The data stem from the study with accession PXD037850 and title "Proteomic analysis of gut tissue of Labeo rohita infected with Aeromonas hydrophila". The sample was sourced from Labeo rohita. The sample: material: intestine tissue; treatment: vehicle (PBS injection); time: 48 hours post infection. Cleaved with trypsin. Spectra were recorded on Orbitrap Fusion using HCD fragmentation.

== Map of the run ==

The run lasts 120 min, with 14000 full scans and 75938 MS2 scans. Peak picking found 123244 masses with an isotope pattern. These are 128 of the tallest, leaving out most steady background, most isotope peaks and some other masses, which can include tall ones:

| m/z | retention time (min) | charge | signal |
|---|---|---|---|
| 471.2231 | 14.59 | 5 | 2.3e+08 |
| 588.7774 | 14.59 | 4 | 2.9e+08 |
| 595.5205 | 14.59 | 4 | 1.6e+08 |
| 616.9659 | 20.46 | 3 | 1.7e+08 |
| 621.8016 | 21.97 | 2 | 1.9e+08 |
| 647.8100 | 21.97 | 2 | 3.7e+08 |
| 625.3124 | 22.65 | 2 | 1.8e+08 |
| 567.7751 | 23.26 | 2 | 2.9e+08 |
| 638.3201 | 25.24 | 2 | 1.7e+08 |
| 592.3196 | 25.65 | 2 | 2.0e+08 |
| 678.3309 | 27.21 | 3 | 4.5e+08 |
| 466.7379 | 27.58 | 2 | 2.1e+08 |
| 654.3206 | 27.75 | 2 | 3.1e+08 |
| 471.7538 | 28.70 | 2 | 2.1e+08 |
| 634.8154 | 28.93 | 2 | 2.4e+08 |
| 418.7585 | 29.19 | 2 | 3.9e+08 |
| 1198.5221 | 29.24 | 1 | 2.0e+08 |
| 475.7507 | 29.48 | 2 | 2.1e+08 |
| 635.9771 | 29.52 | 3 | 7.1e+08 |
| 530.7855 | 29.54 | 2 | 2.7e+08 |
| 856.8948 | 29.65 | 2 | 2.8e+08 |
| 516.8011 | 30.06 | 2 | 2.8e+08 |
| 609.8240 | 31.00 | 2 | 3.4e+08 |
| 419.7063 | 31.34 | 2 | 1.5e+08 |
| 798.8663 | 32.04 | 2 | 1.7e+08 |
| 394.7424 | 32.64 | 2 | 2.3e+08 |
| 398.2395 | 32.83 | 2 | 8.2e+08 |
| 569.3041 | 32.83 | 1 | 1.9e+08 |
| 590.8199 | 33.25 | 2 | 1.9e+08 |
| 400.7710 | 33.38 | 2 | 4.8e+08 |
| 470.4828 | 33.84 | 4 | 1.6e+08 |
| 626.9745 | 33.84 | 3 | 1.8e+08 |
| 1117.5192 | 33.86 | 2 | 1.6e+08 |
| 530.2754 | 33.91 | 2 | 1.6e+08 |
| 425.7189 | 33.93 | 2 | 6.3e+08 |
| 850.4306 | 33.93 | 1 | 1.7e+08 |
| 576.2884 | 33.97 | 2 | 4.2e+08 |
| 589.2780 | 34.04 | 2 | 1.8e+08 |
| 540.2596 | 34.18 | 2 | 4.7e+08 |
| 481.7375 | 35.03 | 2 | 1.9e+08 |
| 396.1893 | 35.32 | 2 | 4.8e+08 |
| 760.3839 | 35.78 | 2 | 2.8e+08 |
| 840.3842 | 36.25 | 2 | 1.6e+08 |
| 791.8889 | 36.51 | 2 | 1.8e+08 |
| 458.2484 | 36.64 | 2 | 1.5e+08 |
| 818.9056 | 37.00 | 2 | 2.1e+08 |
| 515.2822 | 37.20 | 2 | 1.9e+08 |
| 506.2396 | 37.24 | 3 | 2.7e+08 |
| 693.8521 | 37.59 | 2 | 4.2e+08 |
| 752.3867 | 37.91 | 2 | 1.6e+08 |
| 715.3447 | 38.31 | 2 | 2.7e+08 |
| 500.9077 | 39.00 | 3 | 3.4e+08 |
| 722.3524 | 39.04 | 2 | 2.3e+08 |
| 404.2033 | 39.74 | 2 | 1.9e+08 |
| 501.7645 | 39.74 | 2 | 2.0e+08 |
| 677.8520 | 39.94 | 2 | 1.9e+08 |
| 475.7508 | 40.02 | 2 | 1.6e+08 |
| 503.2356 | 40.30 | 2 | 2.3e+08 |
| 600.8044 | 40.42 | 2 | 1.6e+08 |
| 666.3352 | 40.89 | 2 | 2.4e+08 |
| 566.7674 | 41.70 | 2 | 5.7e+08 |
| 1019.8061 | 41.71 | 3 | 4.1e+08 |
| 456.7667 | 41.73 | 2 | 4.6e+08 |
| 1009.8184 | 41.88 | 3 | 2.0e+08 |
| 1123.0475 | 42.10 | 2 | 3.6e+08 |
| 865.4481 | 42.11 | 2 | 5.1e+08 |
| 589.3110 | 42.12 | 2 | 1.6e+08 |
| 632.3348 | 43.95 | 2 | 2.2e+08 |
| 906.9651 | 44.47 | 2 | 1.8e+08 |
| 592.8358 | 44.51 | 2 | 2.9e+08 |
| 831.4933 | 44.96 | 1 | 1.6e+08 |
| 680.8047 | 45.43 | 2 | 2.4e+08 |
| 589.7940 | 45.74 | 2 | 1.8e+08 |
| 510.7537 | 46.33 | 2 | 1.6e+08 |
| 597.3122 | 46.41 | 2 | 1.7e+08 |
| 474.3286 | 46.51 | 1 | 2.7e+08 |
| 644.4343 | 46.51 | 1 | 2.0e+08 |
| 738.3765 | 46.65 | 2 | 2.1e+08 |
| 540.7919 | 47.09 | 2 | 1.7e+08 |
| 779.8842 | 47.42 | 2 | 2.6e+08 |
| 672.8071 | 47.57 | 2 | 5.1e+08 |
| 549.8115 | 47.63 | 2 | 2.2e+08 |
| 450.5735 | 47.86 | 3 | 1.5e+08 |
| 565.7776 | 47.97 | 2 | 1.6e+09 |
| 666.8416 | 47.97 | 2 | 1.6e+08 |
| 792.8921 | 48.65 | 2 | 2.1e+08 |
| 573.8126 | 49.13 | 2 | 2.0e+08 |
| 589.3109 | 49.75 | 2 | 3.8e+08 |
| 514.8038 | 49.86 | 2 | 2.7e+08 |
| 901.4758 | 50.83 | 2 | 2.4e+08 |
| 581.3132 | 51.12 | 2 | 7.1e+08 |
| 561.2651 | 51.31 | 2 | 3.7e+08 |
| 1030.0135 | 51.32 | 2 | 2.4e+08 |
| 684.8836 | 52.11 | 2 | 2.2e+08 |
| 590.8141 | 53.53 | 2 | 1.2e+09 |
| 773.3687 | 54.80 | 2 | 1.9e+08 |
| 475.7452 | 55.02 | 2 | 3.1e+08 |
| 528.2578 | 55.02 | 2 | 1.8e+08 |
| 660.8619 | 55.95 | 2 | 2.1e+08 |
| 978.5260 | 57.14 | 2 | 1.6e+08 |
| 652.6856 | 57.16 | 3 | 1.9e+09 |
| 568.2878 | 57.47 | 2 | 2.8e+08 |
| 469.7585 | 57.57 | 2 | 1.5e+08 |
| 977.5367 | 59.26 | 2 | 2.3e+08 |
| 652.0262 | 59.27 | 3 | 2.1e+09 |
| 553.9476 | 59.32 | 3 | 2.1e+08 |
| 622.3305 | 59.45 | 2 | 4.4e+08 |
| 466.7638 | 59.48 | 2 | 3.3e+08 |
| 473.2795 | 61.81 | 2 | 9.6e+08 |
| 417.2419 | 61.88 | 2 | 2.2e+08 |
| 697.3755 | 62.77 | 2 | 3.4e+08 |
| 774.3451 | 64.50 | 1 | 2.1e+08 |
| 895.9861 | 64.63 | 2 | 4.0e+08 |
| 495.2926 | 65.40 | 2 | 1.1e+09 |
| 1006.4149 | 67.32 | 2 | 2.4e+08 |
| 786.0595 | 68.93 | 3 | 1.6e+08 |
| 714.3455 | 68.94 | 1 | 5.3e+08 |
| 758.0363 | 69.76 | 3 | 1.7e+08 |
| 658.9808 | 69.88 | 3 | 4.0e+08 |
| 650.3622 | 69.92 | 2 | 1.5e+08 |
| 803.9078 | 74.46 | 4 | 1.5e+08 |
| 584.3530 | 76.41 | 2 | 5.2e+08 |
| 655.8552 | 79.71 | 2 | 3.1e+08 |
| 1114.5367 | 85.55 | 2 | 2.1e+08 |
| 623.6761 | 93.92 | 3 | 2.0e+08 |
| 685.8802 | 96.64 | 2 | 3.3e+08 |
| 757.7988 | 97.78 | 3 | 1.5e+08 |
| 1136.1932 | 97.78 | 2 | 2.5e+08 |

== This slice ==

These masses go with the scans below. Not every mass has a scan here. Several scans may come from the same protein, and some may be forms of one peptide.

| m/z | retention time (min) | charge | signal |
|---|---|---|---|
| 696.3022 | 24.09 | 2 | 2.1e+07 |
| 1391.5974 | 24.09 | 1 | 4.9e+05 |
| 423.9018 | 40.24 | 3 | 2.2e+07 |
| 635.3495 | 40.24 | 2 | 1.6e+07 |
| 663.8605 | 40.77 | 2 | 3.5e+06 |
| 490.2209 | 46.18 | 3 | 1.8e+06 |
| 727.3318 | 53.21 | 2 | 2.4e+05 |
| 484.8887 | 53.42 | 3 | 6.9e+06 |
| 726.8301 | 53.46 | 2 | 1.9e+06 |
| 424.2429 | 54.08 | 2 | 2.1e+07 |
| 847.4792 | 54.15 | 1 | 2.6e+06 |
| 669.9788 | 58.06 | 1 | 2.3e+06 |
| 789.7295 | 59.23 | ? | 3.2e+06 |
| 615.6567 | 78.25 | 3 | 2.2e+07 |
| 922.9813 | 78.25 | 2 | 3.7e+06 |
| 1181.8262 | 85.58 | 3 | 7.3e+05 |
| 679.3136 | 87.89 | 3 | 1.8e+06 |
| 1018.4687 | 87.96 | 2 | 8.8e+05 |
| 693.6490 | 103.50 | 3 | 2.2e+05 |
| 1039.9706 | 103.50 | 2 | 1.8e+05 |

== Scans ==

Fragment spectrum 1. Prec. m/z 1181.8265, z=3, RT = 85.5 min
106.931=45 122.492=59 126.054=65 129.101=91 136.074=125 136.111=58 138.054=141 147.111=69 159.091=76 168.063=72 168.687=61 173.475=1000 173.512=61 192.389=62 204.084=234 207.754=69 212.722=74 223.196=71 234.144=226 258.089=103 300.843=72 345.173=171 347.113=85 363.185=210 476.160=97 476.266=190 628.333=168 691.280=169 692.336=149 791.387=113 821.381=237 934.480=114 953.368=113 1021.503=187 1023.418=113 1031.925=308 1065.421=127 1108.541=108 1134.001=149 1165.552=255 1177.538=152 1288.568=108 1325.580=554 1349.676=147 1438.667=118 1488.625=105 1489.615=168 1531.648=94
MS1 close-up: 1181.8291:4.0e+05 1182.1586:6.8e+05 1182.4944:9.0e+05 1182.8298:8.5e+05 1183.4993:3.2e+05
Fragment matches: 147.111 [y1], 234.144 [y2], 363.185 [y3], 476.266 [y4], 692.336 [y6], 821.381 [y7], 934.480 [y8], 1021.503 [y9], 1108.541 [y10], 1165.552 [y11], 1325.580 [y12], 1488.625 [y13], 1031.925 [y18++], 691.280 [b6], 1065.421 [b9], 129.101 [y1-H2O], 345.173 [y3-H2O], 1023.418 [y18-NH3++], 258.089 [PC[+57.0215] internal], 347.113 [WC[+57.0215] internal], 136.074 [Imm-Y], 159.091 [Imm-W], 1489.615 [y13 isotope]
Ranked matches:
1) NFDAGWC[+57.0215]TIGASSNPC[+57.0215]SETYC[+57.0215]GSSIESEIESK, probability 90%
From: Type-1 angiotensin II receptor (ROHU_029782, A0A498LWH2)

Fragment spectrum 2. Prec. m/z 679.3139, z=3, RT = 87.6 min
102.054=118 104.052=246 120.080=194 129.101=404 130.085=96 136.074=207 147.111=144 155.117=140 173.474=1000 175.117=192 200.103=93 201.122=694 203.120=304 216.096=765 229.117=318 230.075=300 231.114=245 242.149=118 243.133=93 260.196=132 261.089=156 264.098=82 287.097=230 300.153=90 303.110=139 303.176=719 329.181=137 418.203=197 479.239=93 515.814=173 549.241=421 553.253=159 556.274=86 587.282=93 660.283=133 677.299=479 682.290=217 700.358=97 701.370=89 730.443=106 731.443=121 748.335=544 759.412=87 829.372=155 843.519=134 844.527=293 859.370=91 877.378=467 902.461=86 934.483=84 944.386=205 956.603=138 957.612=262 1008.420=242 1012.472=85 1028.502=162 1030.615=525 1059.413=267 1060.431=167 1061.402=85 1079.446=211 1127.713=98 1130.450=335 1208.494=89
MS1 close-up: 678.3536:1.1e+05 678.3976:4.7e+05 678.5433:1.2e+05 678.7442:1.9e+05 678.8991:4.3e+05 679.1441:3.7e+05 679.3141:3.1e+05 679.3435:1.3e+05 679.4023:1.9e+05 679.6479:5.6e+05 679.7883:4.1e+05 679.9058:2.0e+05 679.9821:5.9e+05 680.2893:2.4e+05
Fragment matches: 175.117 [y1], 303.176 [y2], 418.203 [y3], 549.241 [y4], 677.299 [y5], 748.335 [y6], 877.378 [y7], 1008.420 [y8], 1079.446 [y9], 1208.494 [y10], 231.114 [b2], 587.282 [b5], 1028.502 [b9], 859.370 [y7-H2O], 203.120 [a2], 102.054 [Imm-E], 104.052 [Imm-M]
Ranked matches:
1) VMLENLQEAMEAQMDQR, probability 99%
From: Type-1 angiotensin II receptor (ROHU_029782, A0A498LWH2)
Apparently also in the isolation window: NDGLLLLQQLTK, 2+, precursor 678.40. Ions: 147.111 [y1], 230.075 [b2], 287.097 [b3], 730.443 [y6], 843.519 [y7], 956.603 [y8]

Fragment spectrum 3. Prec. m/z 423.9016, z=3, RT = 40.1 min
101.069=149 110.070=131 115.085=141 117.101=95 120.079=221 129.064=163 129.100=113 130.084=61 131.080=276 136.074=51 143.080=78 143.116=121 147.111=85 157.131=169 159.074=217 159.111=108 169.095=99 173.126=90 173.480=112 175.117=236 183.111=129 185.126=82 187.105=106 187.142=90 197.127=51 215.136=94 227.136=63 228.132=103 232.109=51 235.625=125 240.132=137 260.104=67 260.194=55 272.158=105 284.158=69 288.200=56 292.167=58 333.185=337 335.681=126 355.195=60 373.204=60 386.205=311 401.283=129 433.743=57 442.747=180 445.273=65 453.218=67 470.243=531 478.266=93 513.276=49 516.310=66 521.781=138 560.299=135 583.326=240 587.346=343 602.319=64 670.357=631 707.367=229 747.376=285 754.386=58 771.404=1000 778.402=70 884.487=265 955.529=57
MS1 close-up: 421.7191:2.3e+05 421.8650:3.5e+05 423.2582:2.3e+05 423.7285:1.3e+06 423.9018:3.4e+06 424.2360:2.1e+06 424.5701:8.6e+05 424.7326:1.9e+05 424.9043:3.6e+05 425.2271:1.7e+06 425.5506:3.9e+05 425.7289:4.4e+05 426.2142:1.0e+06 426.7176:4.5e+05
Fragment matches: 175.117 [y1], 333.185 [y3], 470.243 [y4], 235.625 [y4++], 583.326 [y5], 292.167 [y5++], 670.357 [y6], 335.681 [y6++], 771.404 [y7], 884.487 [y8], 442.747 [y8++], 955.529 [y9], 478.266 [y9++], 521.781 [y10++], 129.064 [b2], 228.132 [b3], 453.218 [y4-NH3], 433.743 [y8-H2O++], 101.069 [a2], 131.080 [SA-CO internal], 157.131 [AL-CO internal], 159.074 [SA internal], 159.111 [VS-CO internal], 169.095 [VS-H2O internal], 185.126 [AL internal], 187.105 [VS internal], 187.142 [LT-CO internal], 197.127 [LT-H2O internal], 215.136 [LT internal], 272.158 [SAL internal], 373.204 [SALT internal], 110.070 [Imm-H]
Ranked matches:
1) GAVSALTSLHGTR, probability 99%
From: Type-1 angiotensin II receptor (ROHU_029782, A0A498LWH2)
Apparently also in the isolation window: VC[+57.0215]ADLIR, 2+, precursor 423.73. Ions: 260.104 [b2], 288.200 [y2], 401.283 [y3], 516.310 [y4], 587.346 [y5], 747.376 [y6]

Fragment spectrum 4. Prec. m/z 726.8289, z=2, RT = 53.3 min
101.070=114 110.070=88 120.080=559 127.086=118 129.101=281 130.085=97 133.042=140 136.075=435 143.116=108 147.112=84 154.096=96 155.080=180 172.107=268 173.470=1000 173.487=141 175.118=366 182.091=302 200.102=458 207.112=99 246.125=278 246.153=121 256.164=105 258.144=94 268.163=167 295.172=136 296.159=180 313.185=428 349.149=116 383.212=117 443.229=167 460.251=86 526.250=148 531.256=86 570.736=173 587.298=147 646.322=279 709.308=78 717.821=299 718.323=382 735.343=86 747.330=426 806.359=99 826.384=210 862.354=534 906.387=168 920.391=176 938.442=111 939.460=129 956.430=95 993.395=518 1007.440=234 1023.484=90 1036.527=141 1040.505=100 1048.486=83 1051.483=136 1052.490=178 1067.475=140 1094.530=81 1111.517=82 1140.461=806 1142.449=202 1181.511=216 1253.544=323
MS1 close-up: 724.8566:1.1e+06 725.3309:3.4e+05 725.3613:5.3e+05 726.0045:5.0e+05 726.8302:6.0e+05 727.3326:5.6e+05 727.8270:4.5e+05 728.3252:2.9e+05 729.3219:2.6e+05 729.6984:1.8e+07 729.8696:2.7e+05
Fragment matches: 175.118 [y1], 246.153 [y2], 383.212 [y3], 587.298 [y5], 747.330 [y6], 862.354 [y7], 993.395 [y8], 1140.461 [y9], 570.736 [y9++], 1253.544 [y10], 200.102 [b2], 313.185 [b3], 460.251 [b4], 182.091 [b2-H2O], 295.172 [b3-H2O], 296.159 [b3-NH3], 443.229 [b4-NH3], 101.070 [a1], 172.107 [a2], 717.821 [parent-H2O++], 110.070 [Imm-H], 120.080 [Imm-F], 133.042 [Imm-C(cam)], 718.323 [parent-H2O++ isotope]
Ranked matches:
1) QAIFMDC[+57.0215]GFHAR, probability 99%
From: Type-1 angiotensin II receptor (ROHU_029782, A0A498LWH2)

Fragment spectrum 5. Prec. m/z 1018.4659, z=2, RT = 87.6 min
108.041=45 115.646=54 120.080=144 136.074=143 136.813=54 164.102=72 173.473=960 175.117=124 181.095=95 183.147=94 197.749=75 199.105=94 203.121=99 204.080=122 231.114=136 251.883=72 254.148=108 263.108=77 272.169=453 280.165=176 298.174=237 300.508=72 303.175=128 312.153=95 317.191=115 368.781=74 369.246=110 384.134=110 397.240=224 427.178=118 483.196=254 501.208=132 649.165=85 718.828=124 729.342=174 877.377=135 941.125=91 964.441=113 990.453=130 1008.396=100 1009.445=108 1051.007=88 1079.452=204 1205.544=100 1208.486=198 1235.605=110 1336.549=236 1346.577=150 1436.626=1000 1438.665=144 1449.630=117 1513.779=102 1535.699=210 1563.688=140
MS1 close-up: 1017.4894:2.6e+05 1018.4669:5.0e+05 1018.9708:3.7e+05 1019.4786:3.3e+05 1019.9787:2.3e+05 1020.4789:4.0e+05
The same neutral mass as scan 2, in a different charge state and at about the same time. Recurring here: that scan's b2, y1, y2, y7, y9 and y10.
Fragment matches: 175.117 [y1], 303.175 [y2], 877.377 [y7], 1079.452 [y9], 1208.486 [y10], 1336.549 [y11], 1449.630 [y12], 1563.688 [y13], 231.114 [b2], 203.121 [a2], 1009.445 [parent-H2O++]
Ranked matches:
1) VMLENLQEAMEAQMDQR, probability 99%
From: Type-1 angiotensin II receptor (ROHU_029782, A0A498LWH2)

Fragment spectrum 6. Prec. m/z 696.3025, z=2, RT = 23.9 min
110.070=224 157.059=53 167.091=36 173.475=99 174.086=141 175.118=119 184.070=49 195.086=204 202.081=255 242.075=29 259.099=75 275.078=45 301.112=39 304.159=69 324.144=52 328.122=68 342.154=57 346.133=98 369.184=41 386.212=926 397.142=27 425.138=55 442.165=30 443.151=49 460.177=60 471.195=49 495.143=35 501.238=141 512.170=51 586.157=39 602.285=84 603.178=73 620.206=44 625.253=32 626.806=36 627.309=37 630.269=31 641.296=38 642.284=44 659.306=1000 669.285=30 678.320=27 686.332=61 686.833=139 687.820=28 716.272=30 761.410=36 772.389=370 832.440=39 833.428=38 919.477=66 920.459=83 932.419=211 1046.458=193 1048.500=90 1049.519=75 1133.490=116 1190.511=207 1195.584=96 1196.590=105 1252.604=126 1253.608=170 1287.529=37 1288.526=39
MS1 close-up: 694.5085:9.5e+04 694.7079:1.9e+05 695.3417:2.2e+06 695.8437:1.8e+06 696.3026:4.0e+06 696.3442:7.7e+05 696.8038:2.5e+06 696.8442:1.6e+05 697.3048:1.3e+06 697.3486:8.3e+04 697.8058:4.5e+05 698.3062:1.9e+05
Fragment matches: 175.118 [y1], 386.212 [y3], 501.238 [y4], 602.285 [y5], 659.306 [y6], 772.389 [y7], 932.419 [y8], 1046.458 [y9], 1133.490 [y10], 1190.511 [y11], 202.081 [b2], 259.099 [b3], 346.133 [b4], 460.177 [b5], 620.206 [b6], 369.184 [y3-NH3], 641.296 [y6-H2O], 642.284 [y6-NH3], 630.269 [y12-H2O++], 184.070 [b2-H2O], 242.075 [b3-NH3], 328.122 [b4-H2O], 442.165 [b5-H2O], 443.151 [b5-NH3], 603.178 [b6-NH3], 174.086 [a2], 275.078 [NC[+57.0215] internal]
Ranked matches:
1) NSGSNC[+57.0215]IGTDPNR, probability 99%
From: Type-1 angiotensin II receptor (ROHU_029782, A0A498LWH2)
Apparently also in the isolation window: HGFESASIKEER, 2+, precursor 695.34. Ions: 195.086 [b2], 304.159 [y2], 342.154 [b3], 471.195 [b4], 761.410 [y6], 919.477 [y8], 1195.584 [y10], 1252.604 [y11]

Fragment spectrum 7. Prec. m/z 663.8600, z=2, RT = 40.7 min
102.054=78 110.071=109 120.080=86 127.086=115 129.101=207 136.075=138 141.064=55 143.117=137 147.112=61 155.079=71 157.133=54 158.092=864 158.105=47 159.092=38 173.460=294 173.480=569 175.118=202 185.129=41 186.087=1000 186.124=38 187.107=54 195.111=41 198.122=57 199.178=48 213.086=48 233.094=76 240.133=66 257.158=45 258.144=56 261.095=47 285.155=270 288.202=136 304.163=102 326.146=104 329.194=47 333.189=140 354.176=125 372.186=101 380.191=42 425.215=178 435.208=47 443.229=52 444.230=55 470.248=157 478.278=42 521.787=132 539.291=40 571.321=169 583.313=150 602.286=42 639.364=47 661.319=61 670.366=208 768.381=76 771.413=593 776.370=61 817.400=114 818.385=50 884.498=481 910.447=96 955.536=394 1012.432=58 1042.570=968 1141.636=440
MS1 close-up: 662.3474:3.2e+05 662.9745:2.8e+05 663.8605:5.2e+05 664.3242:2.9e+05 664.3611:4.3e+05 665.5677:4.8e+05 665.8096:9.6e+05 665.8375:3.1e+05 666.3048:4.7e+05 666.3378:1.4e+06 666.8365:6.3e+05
Compared with scan 3, the neutral mass is about 57.02 Da heavier. Recurring here: that scan's y1, y3, y4, y6, y7, y8, y9 and y10++. Shifted by that mass: scan 3's b2 to 186.087, b3 to 285.155.
Fragment matches: 175.118 [y1], 333.189 [y3], 470.248 [y4], 670.366 [y6], 771.413 [y7], 884.498 [y8], 955.536 [y9], 1042.570 [y10], 521.787 [y10++], 1141.636 [y11], 571.321 [y11++], 186.087 [b2], 285.155 [b3], 372.186 [b4], 443.229 [b5], 354.176 [b4-H2O], 425.215 [b5-H2O], 158.092 [a2], 257.158 [a3], 157.133 [AL-CO internal], 185.129 [AL internal], 187.107 [VS internal], 240.133 [AVS-H2O internal], 258.144 [AVS internal], 110.071 [Imm-H]
Ranked matches:
1) [+57.0215]-GAVSALTSLHGTR, probability 65%
From: Type-1 angiotensin II receptor (ROHU_029782, A0A498LWH2), if the peptide is right

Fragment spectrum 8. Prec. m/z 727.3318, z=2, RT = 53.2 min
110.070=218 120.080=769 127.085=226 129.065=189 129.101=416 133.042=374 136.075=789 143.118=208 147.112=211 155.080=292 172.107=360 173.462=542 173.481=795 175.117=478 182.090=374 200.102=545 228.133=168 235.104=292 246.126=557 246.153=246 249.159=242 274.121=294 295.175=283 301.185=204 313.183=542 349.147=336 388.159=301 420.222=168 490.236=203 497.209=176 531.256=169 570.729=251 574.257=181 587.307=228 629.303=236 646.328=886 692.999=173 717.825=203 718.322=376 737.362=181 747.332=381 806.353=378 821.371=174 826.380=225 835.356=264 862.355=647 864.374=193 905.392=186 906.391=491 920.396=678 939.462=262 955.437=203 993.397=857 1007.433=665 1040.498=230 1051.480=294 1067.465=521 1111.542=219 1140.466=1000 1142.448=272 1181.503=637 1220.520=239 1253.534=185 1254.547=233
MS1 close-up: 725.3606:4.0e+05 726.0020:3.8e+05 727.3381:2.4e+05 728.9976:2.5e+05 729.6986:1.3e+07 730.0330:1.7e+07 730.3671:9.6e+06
Fragment matches: 175.117 [y1], 246.153 [y2], 587.307 [y5], 747.332 [y6], 862.355 [y7], 993.397 [y8], 497.209 [y8++], 1140.466 [y9], 570.729 [y9++], 1253.534 [y10], 200.102 [b2], 313.183 [b3], 182.090 [b2-H2O], 295.175 [b3-H2O], 574.257 [b5-NH3], 172.107 [a2], 717.825 [parent-H2O++], 718.322 [parent-NH3++], 110.070 [Imm-H], 120.080 [Imm-F], 133.042 [Imm-C(cam)], 1254.547 [y10 isotope]
Ranked matches:
1) QAIFMDC[+57.0215]GFHAR selected as M+1, probability 99%
From: Type-1 angiotensin II receptor (ROHU_029782, A0A498LWH2)

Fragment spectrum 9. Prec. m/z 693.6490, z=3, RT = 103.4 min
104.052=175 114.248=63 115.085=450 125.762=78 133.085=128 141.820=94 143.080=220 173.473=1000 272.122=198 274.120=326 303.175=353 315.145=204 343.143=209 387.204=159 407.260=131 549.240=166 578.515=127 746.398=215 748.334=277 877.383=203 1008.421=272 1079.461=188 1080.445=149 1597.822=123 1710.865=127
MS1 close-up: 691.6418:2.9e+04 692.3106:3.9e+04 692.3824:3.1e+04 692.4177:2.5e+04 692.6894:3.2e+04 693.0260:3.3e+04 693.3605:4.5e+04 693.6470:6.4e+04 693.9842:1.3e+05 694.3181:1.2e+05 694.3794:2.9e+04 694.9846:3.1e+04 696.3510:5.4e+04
Against scan 2, this peptide measures about 43.01 Da heavier. Shared peaks include scan 2's y2, y4, y6, y7, y8 and y9. Moved by the same mass: scan 2's b2 to 274.120.
Fragment matches: 303.175 [y2], 549.240 [y4], 748.334 [y6], 877.383 [y7], 1008.421 [y8], 1079.461 [y9], 143.080 [b1], 274.120 [b2], 387.204 [b3], 115.085 [a1], 104.052 [Imm-M]
Ranked matches:
1) [+43.0058]-VMLENLQEAMEAQMDQR, probability 85%
From: Type-1 angiotensin II receptor (ROHU_029782, A0A498LWH2)

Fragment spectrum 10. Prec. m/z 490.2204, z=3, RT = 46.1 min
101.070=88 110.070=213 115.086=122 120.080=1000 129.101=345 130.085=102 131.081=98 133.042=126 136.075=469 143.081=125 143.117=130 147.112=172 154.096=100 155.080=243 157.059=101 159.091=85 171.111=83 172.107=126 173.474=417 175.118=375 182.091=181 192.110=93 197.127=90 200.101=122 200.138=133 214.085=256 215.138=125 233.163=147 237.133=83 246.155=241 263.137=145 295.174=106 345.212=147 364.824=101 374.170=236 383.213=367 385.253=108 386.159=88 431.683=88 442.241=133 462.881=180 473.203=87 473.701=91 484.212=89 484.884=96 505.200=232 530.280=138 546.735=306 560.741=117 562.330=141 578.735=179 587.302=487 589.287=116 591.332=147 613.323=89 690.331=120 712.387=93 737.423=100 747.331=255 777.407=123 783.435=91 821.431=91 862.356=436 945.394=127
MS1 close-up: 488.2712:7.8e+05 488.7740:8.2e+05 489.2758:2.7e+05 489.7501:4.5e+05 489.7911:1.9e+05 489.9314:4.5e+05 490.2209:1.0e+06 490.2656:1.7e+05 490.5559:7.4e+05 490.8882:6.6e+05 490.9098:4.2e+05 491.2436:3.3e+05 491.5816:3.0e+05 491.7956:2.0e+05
Relative to scan 4, this peptide measures about 16.00 Da heavier. Recurring here: that scan's b2, y1, y2, y3, y5, y6 and y7. Moved by the same mass, divided by the ion's charge: scan 4's y9++ to 578.735.
Fragment matches: 175.118 [y1], 246.155 [y2], 383.213 [y3], 192.110 [y3++], 530.280 [y4], 587.302 [y5], 747.331 [y6], 374.170 [y6++], 862.356 [y7], 431.683 [y7++], 505.200 [y8++], 578.735 [y9++], 386.159 [y9+++], 200.101 [b2], 945.394 [y8-CH4SO], 473.203 [y8-CH4SO++], 546.735 [y9-CH4SO++], 182.091 [b2-H2O], 295.174 [b3-H2O], 442.241 [b4-H2O], 101.070 [a1], 172.107 [a2], 484.212 [parent-H2O+++], 110.070 [Imm-H], 120.080 [Imm-F], 133.042 [Imm-C(cam)], 473.701 [y8-CH4SO++ isotope]
Ranked matches:
1) QAIFM[+15.9949]DC[+57.0215]GFHAR, probability 99%
From: Type-1 angiotensin II receptor (ROHU_029782, A0A498LWH2)

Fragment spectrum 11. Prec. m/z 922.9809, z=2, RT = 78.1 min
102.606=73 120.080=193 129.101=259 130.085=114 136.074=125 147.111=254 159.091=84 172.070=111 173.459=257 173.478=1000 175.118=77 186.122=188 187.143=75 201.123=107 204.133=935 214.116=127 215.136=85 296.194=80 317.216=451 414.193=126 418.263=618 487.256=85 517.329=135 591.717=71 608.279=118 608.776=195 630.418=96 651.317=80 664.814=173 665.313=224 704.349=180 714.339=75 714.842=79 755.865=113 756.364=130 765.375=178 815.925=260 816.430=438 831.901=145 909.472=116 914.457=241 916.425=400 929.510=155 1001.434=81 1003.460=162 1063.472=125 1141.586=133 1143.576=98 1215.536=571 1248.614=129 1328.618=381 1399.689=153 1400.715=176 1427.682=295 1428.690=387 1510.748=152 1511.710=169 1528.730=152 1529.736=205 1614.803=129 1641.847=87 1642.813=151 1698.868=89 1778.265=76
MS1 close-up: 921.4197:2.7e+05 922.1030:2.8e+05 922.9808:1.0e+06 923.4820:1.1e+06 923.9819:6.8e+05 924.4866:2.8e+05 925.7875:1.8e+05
Fragment matches: 147.111 [y1], 204.133 [y2], 317.216 [y3], 418.263 [y4], 517.329 [y5], 630.418 [y6], 929.510 [y9], 1141.586 [y11], 815.925 [y14++], 704.349 [b5], 916.425 [b7], 1003.460 [b8], 1215.536 [b10], 608.279 [b10++], 1328.618 [b11], 664.814 [b11++], 1427.682 [b12], 714.339 [b12++], 1528.730 [b13], 129.101 [y1-H2O], 130.085 [y1-NH3], 186.122 [y2-H2O], 1511.710 [b13-NH3], 755.865 [b13-H2O++], 756.364 [b13-NH3++], 1399.689 [a12], 914.457 [parent-NH3++], 187.143 [TI-CO internal], 201.123 [VT internal], 215.136 [TI internal], 120.080 [Imm-F], 159.091 [Imm-W], 665.313 [b11++ isotope], 714.842 [b12++ isotope], 816.430 [y14++ isotope], 1428.690 [b12 isotope], 1529.736 [b13 isotope]
Ranked matches:
1) VDFWRPDSPDLVTIGK, probability 99%
From: Type-1 angiotensin II receptor (ROHU_029782, A0A498LWH2)

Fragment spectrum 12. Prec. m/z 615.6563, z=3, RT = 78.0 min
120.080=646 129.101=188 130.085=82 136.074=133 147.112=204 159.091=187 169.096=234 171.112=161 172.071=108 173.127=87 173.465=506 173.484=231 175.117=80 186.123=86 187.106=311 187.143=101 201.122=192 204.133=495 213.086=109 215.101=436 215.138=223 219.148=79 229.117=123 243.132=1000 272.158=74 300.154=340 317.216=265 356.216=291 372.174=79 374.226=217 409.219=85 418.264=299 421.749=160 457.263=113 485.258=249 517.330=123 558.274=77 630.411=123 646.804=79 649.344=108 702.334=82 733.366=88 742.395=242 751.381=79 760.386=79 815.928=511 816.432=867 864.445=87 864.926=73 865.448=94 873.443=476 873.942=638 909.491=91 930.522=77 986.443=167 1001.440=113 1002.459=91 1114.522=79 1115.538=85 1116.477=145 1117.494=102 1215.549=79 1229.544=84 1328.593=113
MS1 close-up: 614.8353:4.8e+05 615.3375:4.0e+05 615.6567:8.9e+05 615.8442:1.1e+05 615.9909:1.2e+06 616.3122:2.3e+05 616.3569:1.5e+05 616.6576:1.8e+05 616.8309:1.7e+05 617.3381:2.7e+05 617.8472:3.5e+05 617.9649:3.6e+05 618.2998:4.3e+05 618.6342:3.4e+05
The same neutral mass as scan 11, in a different charge state and at about the same time. The peaks in common include that scan's y1, y2, y3, y4, y5, y6 and y14++.
Fragment matches: 147.112 [y1], 204.133 [y2], 317.216 [y3], 418.264 [y4], 517.330 [y5], 630.411 [y6], 421.749 [y8++], 742.395 [y13++], 815.928 [y14++], 873.443 [y15++], 215.101 [b2], 129.101 [y1-H2O], 130.085 [y1-NH3], 186.123 [y2-H2O], 201.122 [y4-NH3++], 864.926 [y15-NH3++], 187.106 [a2], 272.158 [TIG internal], 120.080 [Imm-F], 159.091 [Imm-W], 816.432 [y14++ isotope], 873.942 [y15++ isotope]
Ranked matches:
1) VDFWRPDSPDLVTIGK, probability 99%
From: Type-1 angiotensin II receptor (ROHU_029782, A0A498LWH2)

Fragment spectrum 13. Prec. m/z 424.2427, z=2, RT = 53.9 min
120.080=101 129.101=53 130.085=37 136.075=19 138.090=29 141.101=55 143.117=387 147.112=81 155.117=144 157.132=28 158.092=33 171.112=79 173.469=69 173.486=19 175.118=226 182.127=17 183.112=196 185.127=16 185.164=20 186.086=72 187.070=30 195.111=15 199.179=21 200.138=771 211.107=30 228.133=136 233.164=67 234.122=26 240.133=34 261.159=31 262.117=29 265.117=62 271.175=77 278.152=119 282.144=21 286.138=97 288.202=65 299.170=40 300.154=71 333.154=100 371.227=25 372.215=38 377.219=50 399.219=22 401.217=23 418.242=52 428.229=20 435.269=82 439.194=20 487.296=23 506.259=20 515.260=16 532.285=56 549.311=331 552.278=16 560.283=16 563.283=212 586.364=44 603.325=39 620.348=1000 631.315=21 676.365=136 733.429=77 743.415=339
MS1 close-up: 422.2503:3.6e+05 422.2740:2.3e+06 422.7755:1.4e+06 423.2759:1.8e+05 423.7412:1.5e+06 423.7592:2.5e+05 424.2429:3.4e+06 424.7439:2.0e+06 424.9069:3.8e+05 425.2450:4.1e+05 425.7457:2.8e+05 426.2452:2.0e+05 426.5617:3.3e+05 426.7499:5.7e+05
Fragment matches: 175.118 [y1], 288.202 [y2], 435.269 [y3], 549.311 [y4], 620.348 [y5], 733.429 [y6], 228.133 [b2], 299.170 [b3], 560.283 [b5], 158.092 [y1-NH3], 418.242 [y3-NH3], 532.285 [y4-NH3], 603.325 [y5-NH3], 211.107 [b2-NH3], 282.144 [b3-NH3], 200.138 [a2], 271.175 [a3], 157.132 [LA-CO internal], 185.127 [LA internal], 186.086 [AN internal], 233.164 [FI-CO internal], 234.122 [NF-CO internal], 261.159 [FI internal], 262.117 [NF internal], 333.154 [ANF internal], 120.080 [Imm-F]
Ranked matches:
1) NLANFIR, probability 99%
From: Type-1 angiotensin II receptor (ROHU_029782, A0A498LWH2)

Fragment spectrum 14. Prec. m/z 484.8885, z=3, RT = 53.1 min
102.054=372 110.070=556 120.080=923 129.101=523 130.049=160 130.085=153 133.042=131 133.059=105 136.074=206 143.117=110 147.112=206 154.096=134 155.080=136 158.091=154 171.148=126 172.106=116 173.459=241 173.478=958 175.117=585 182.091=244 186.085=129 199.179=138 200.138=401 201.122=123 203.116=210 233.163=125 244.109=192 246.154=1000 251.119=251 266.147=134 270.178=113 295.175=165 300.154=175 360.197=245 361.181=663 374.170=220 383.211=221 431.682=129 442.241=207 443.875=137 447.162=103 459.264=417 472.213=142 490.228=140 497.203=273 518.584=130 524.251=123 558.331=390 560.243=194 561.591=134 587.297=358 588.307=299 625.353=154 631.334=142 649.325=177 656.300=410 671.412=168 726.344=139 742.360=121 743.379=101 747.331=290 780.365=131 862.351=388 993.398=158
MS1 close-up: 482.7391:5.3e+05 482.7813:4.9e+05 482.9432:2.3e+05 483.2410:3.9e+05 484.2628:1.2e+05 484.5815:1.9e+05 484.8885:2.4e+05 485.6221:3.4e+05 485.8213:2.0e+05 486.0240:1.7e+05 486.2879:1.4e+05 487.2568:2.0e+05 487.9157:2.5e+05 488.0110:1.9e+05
Same neutral mass as scan 4, at another charge and at about the same time. Shared peaks include scan 4's y1, y2, y3, y5, y6, y7 and y8.
Fragment matches: 175.117 [y1], 246.154 [y2], 383.211 [y3], 587.297 [y5], 747.331 [y6], 374.170 [y6++], 862.351 [y7], 431.682 [y7++], 993.398 [y8], 497.203 [y8++], 158.091 [y1-NH3], 182.091 [b2-H2O], 295.175 [b3-H2O], 442.241 [b4-H2O], 172.106 [a2], 110.070 [Imm-H], 120.080 [Imm-F], 133.042 [Imm-C(cam)]
Ranked matches:
1) QAIFMDC[+57.0215]GFHAR, probability 99%
From: Type-1 angiotensin II receptor (ROHU_029782, A0A498LWH2)
Apparently also in the isolation window: ADILVVGAGR, 2+, precursor 485.79. Ions: 300.154 [b3], 360.197 [y4], 459.264 [y5], 558.331 [y6], 671.412 [y7]

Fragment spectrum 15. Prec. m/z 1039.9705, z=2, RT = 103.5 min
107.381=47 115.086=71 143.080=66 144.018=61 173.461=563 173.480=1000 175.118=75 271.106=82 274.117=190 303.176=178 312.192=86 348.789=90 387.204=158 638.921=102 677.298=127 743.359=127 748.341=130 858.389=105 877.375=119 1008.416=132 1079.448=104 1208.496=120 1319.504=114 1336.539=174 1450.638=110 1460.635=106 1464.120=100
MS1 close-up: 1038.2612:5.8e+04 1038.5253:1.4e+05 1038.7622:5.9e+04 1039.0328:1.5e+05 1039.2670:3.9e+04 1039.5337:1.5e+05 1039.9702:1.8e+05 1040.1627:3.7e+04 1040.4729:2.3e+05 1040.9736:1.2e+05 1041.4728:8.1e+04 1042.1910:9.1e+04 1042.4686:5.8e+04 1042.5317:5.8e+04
The same neutral mass as scan 9, in a different charge state and at about the same time. The peaks in common include that scan's b1, b2, b3, y2, y6, y7, y8 and y9.
Fragment matches: 175.118 [y1], 303.176 [y2], 677.298 [y5], 748.341 [y6], 877.375 [y7], 1008.416 [y8], 1079.448 [y9], 1208.496 [y10], 1336.539 [y11], 143.080 [b1], 274.117 [b2], 387.204 [b3], 115.086 [a1]
Ranked matches:
1) [+43.0058]-VMLENLQEAMEAQMDQR, probability 90%
From: Type-1 angiotensin II receptor (ROHU_029782, A0A498LWH2)

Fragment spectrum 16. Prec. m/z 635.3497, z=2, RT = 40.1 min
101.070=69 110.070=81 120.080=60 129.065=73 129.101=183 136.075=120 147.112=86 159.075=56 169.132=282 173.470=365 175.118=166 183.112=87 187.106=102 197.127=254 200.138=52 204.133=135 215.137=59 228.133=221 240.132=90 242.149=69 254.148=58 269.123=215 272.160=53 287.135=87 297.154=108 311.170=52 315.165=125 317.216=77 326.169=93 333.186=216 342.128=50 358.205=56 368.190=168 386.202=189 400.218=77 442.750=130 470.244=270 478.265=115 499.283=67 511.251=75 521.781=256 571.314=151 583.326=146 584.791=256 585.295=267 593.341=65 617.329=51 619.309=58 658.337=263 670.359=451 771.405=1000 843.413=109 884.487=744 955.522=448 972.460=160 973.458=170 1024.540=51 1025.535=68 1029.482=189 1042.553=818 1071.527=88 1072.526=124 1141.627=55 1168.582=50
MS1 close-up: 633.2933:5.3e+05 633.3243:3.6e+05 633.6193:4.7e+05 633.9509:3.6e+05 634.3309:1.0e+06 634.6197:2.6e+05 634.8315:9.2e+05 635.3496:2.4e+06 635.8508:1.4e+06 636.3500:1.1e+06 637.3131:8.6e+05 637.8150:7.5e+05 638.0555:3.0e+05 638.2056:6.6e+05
The same neutral mass as scan 3, at another charge and at about the same time. Recurring here: scan 3's y5, y6, y7, y8, y8++, y9, y9++ and y10++.
Fragment matches: 175.118 [y1], 333.186 [y3], 470.244 [y4], 583.326 [y5], 670.359 [y6], 771.405 [y7], 884.487 [y8], 442.750 [y8++], 955.522 [y9], 478.265 [y9++], 1042.553 [y10], 521.781 [y10++], 1141.627 [y11], 571.314 [y11++], 129.065 [b2], 228.133 [b3], 315.165 [b4], 386.202 [b5], 499.283 [b6], 1024.540 [y10-H2O], 1025.535 [y10-NH3], 297.154 [b4-H2O], 368.190 [b5-H2O], 101.070 [a2], 200.138 [a3], 358.205 [a5], 159.075 [SA internal], 187.106 [VS internal], 215.137 [LT internal], 254.148 [SAL-H2O internal], 272.160 [SAL internal], 110.070 [Imm-H]
Ranked matches:
1) GAVSALTSLHGTR, probability 99%
From: Type-1 angiotensin II receptor (ROHU_029782, A0A498LWH2)
Apparently also in the isolation window: VPVEGQPEDIGK, 2+, precursor 634.33. Ions: 147.112 [y1], 197.127 [b2], 204.133 [y2], 317.216 [y3], 658.337 [y6], 843.413 [y8], 972.460 [y9], 1071.527 [y10], 1168.582 [y11]

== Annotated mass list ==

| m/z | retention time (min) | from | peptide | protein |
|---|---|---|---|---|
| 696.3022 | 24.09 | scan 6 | NSGSNC[+57.0215]IGTDPNR | Type-1 angiotensin II receptor (A0A498LWH2) |
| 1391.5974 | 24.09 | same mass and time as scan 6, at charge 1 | NSGSNC[+57.0215]IGTDPNR | Type-1 angiotensin II receptor (A0A498LWH2) |
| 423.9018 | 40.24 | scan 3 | GAVSALTSLHGTR | Type-1 angiotensin II receptor (A0A498LWH2) |
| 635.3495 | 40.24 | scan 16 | GAVSALTSLHGTR | Type-1 angiotensin II receptor (A0A498LWH2) |
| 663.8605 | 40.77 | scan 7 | [+57.0215]-GAVSALTSLHGTR (uncertain) | Type-1 angiotensin II receptor (A0A498LWH2), if the peptide is right |
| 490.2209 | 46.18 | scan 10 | QAIFM[+15.9949]DC[+57.0215]GFHAR | Type-1 angiotensin II receptor (A0A498LWH2) |
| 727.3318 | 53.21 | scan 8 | QAIFMDC[+57.0215]GFHAR selected as M+1 | Type-1 angiotensin II receptor (A0A498LWH2) |
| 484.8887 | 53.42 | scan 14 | QAIFMDC[+57.0215]GFHAR | Type-1 angiotensin II receptor (A0A498LWH2) |
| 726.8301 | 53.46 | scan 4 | QAIFMDC[+57.0215]GFHAR | Type-1 angiotensin II receptor (A0A498LWH2) |
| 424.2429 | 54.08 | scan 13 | NLANFIR | Type-1 angiotensin II receptor (A0A498LWH2) |
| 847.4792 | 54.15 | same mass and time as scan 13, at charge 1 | NLANFIR | Type-1 angiotensin II receptor (A0A498LWH2) |
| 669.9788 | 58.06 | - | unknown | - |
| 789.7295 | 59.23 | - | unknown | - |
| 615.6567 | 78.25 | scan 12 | VDFWRPDSPDLVTIGK | Type-1 angiotensin II receptor (A0A498LWH2) |
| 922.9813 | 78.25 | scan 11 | VDFWRPDSPDLVTIGK | Type-1 angiotensin II receptor (A0A498LWH2) |
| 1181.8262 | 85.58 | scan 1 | NFDAGWC[+57.0215]TIGASSNPC[+57.0215]SETYC[+57.0215]GSSIESEIESK | Type-1 angiotensin II receptor (A0A498LWH2) |
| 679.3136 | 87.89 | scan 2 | VMLENLQEAMEAQMDQR | Type-1 angiotensin II receptor (A0A498LWH2) |
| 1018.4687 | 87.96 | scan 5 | VMLENLQEAMEAQMDQR | Type-1 angiotensin II receptor (A0A498LWH2) |
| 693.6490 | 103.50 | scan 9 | [+43.0058]-VMLENLQEAMEAQMDQR | Type-1 angiotensin II receptor (A0A498LWH2) |
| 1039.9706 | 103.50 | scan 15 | [+43.0058]-VMLENLQEAMEAQMDQR | Type-1 angiotensin II receptor (A0A498LWH2) |

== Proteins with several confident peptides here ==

- Scans 1, 2, 3, 4, 5, 6, 8, 9, 10, 11, 12, 13, 14, 15 and 16: 7 peptides of Type-1 angiotensin II receptor (ROHU_029782, A0A498LWH2). These scans cover residues 332-347, 374-390, 449-460, 522-573 and 615-627 of its 699 residues. Scan 7 may belong here too.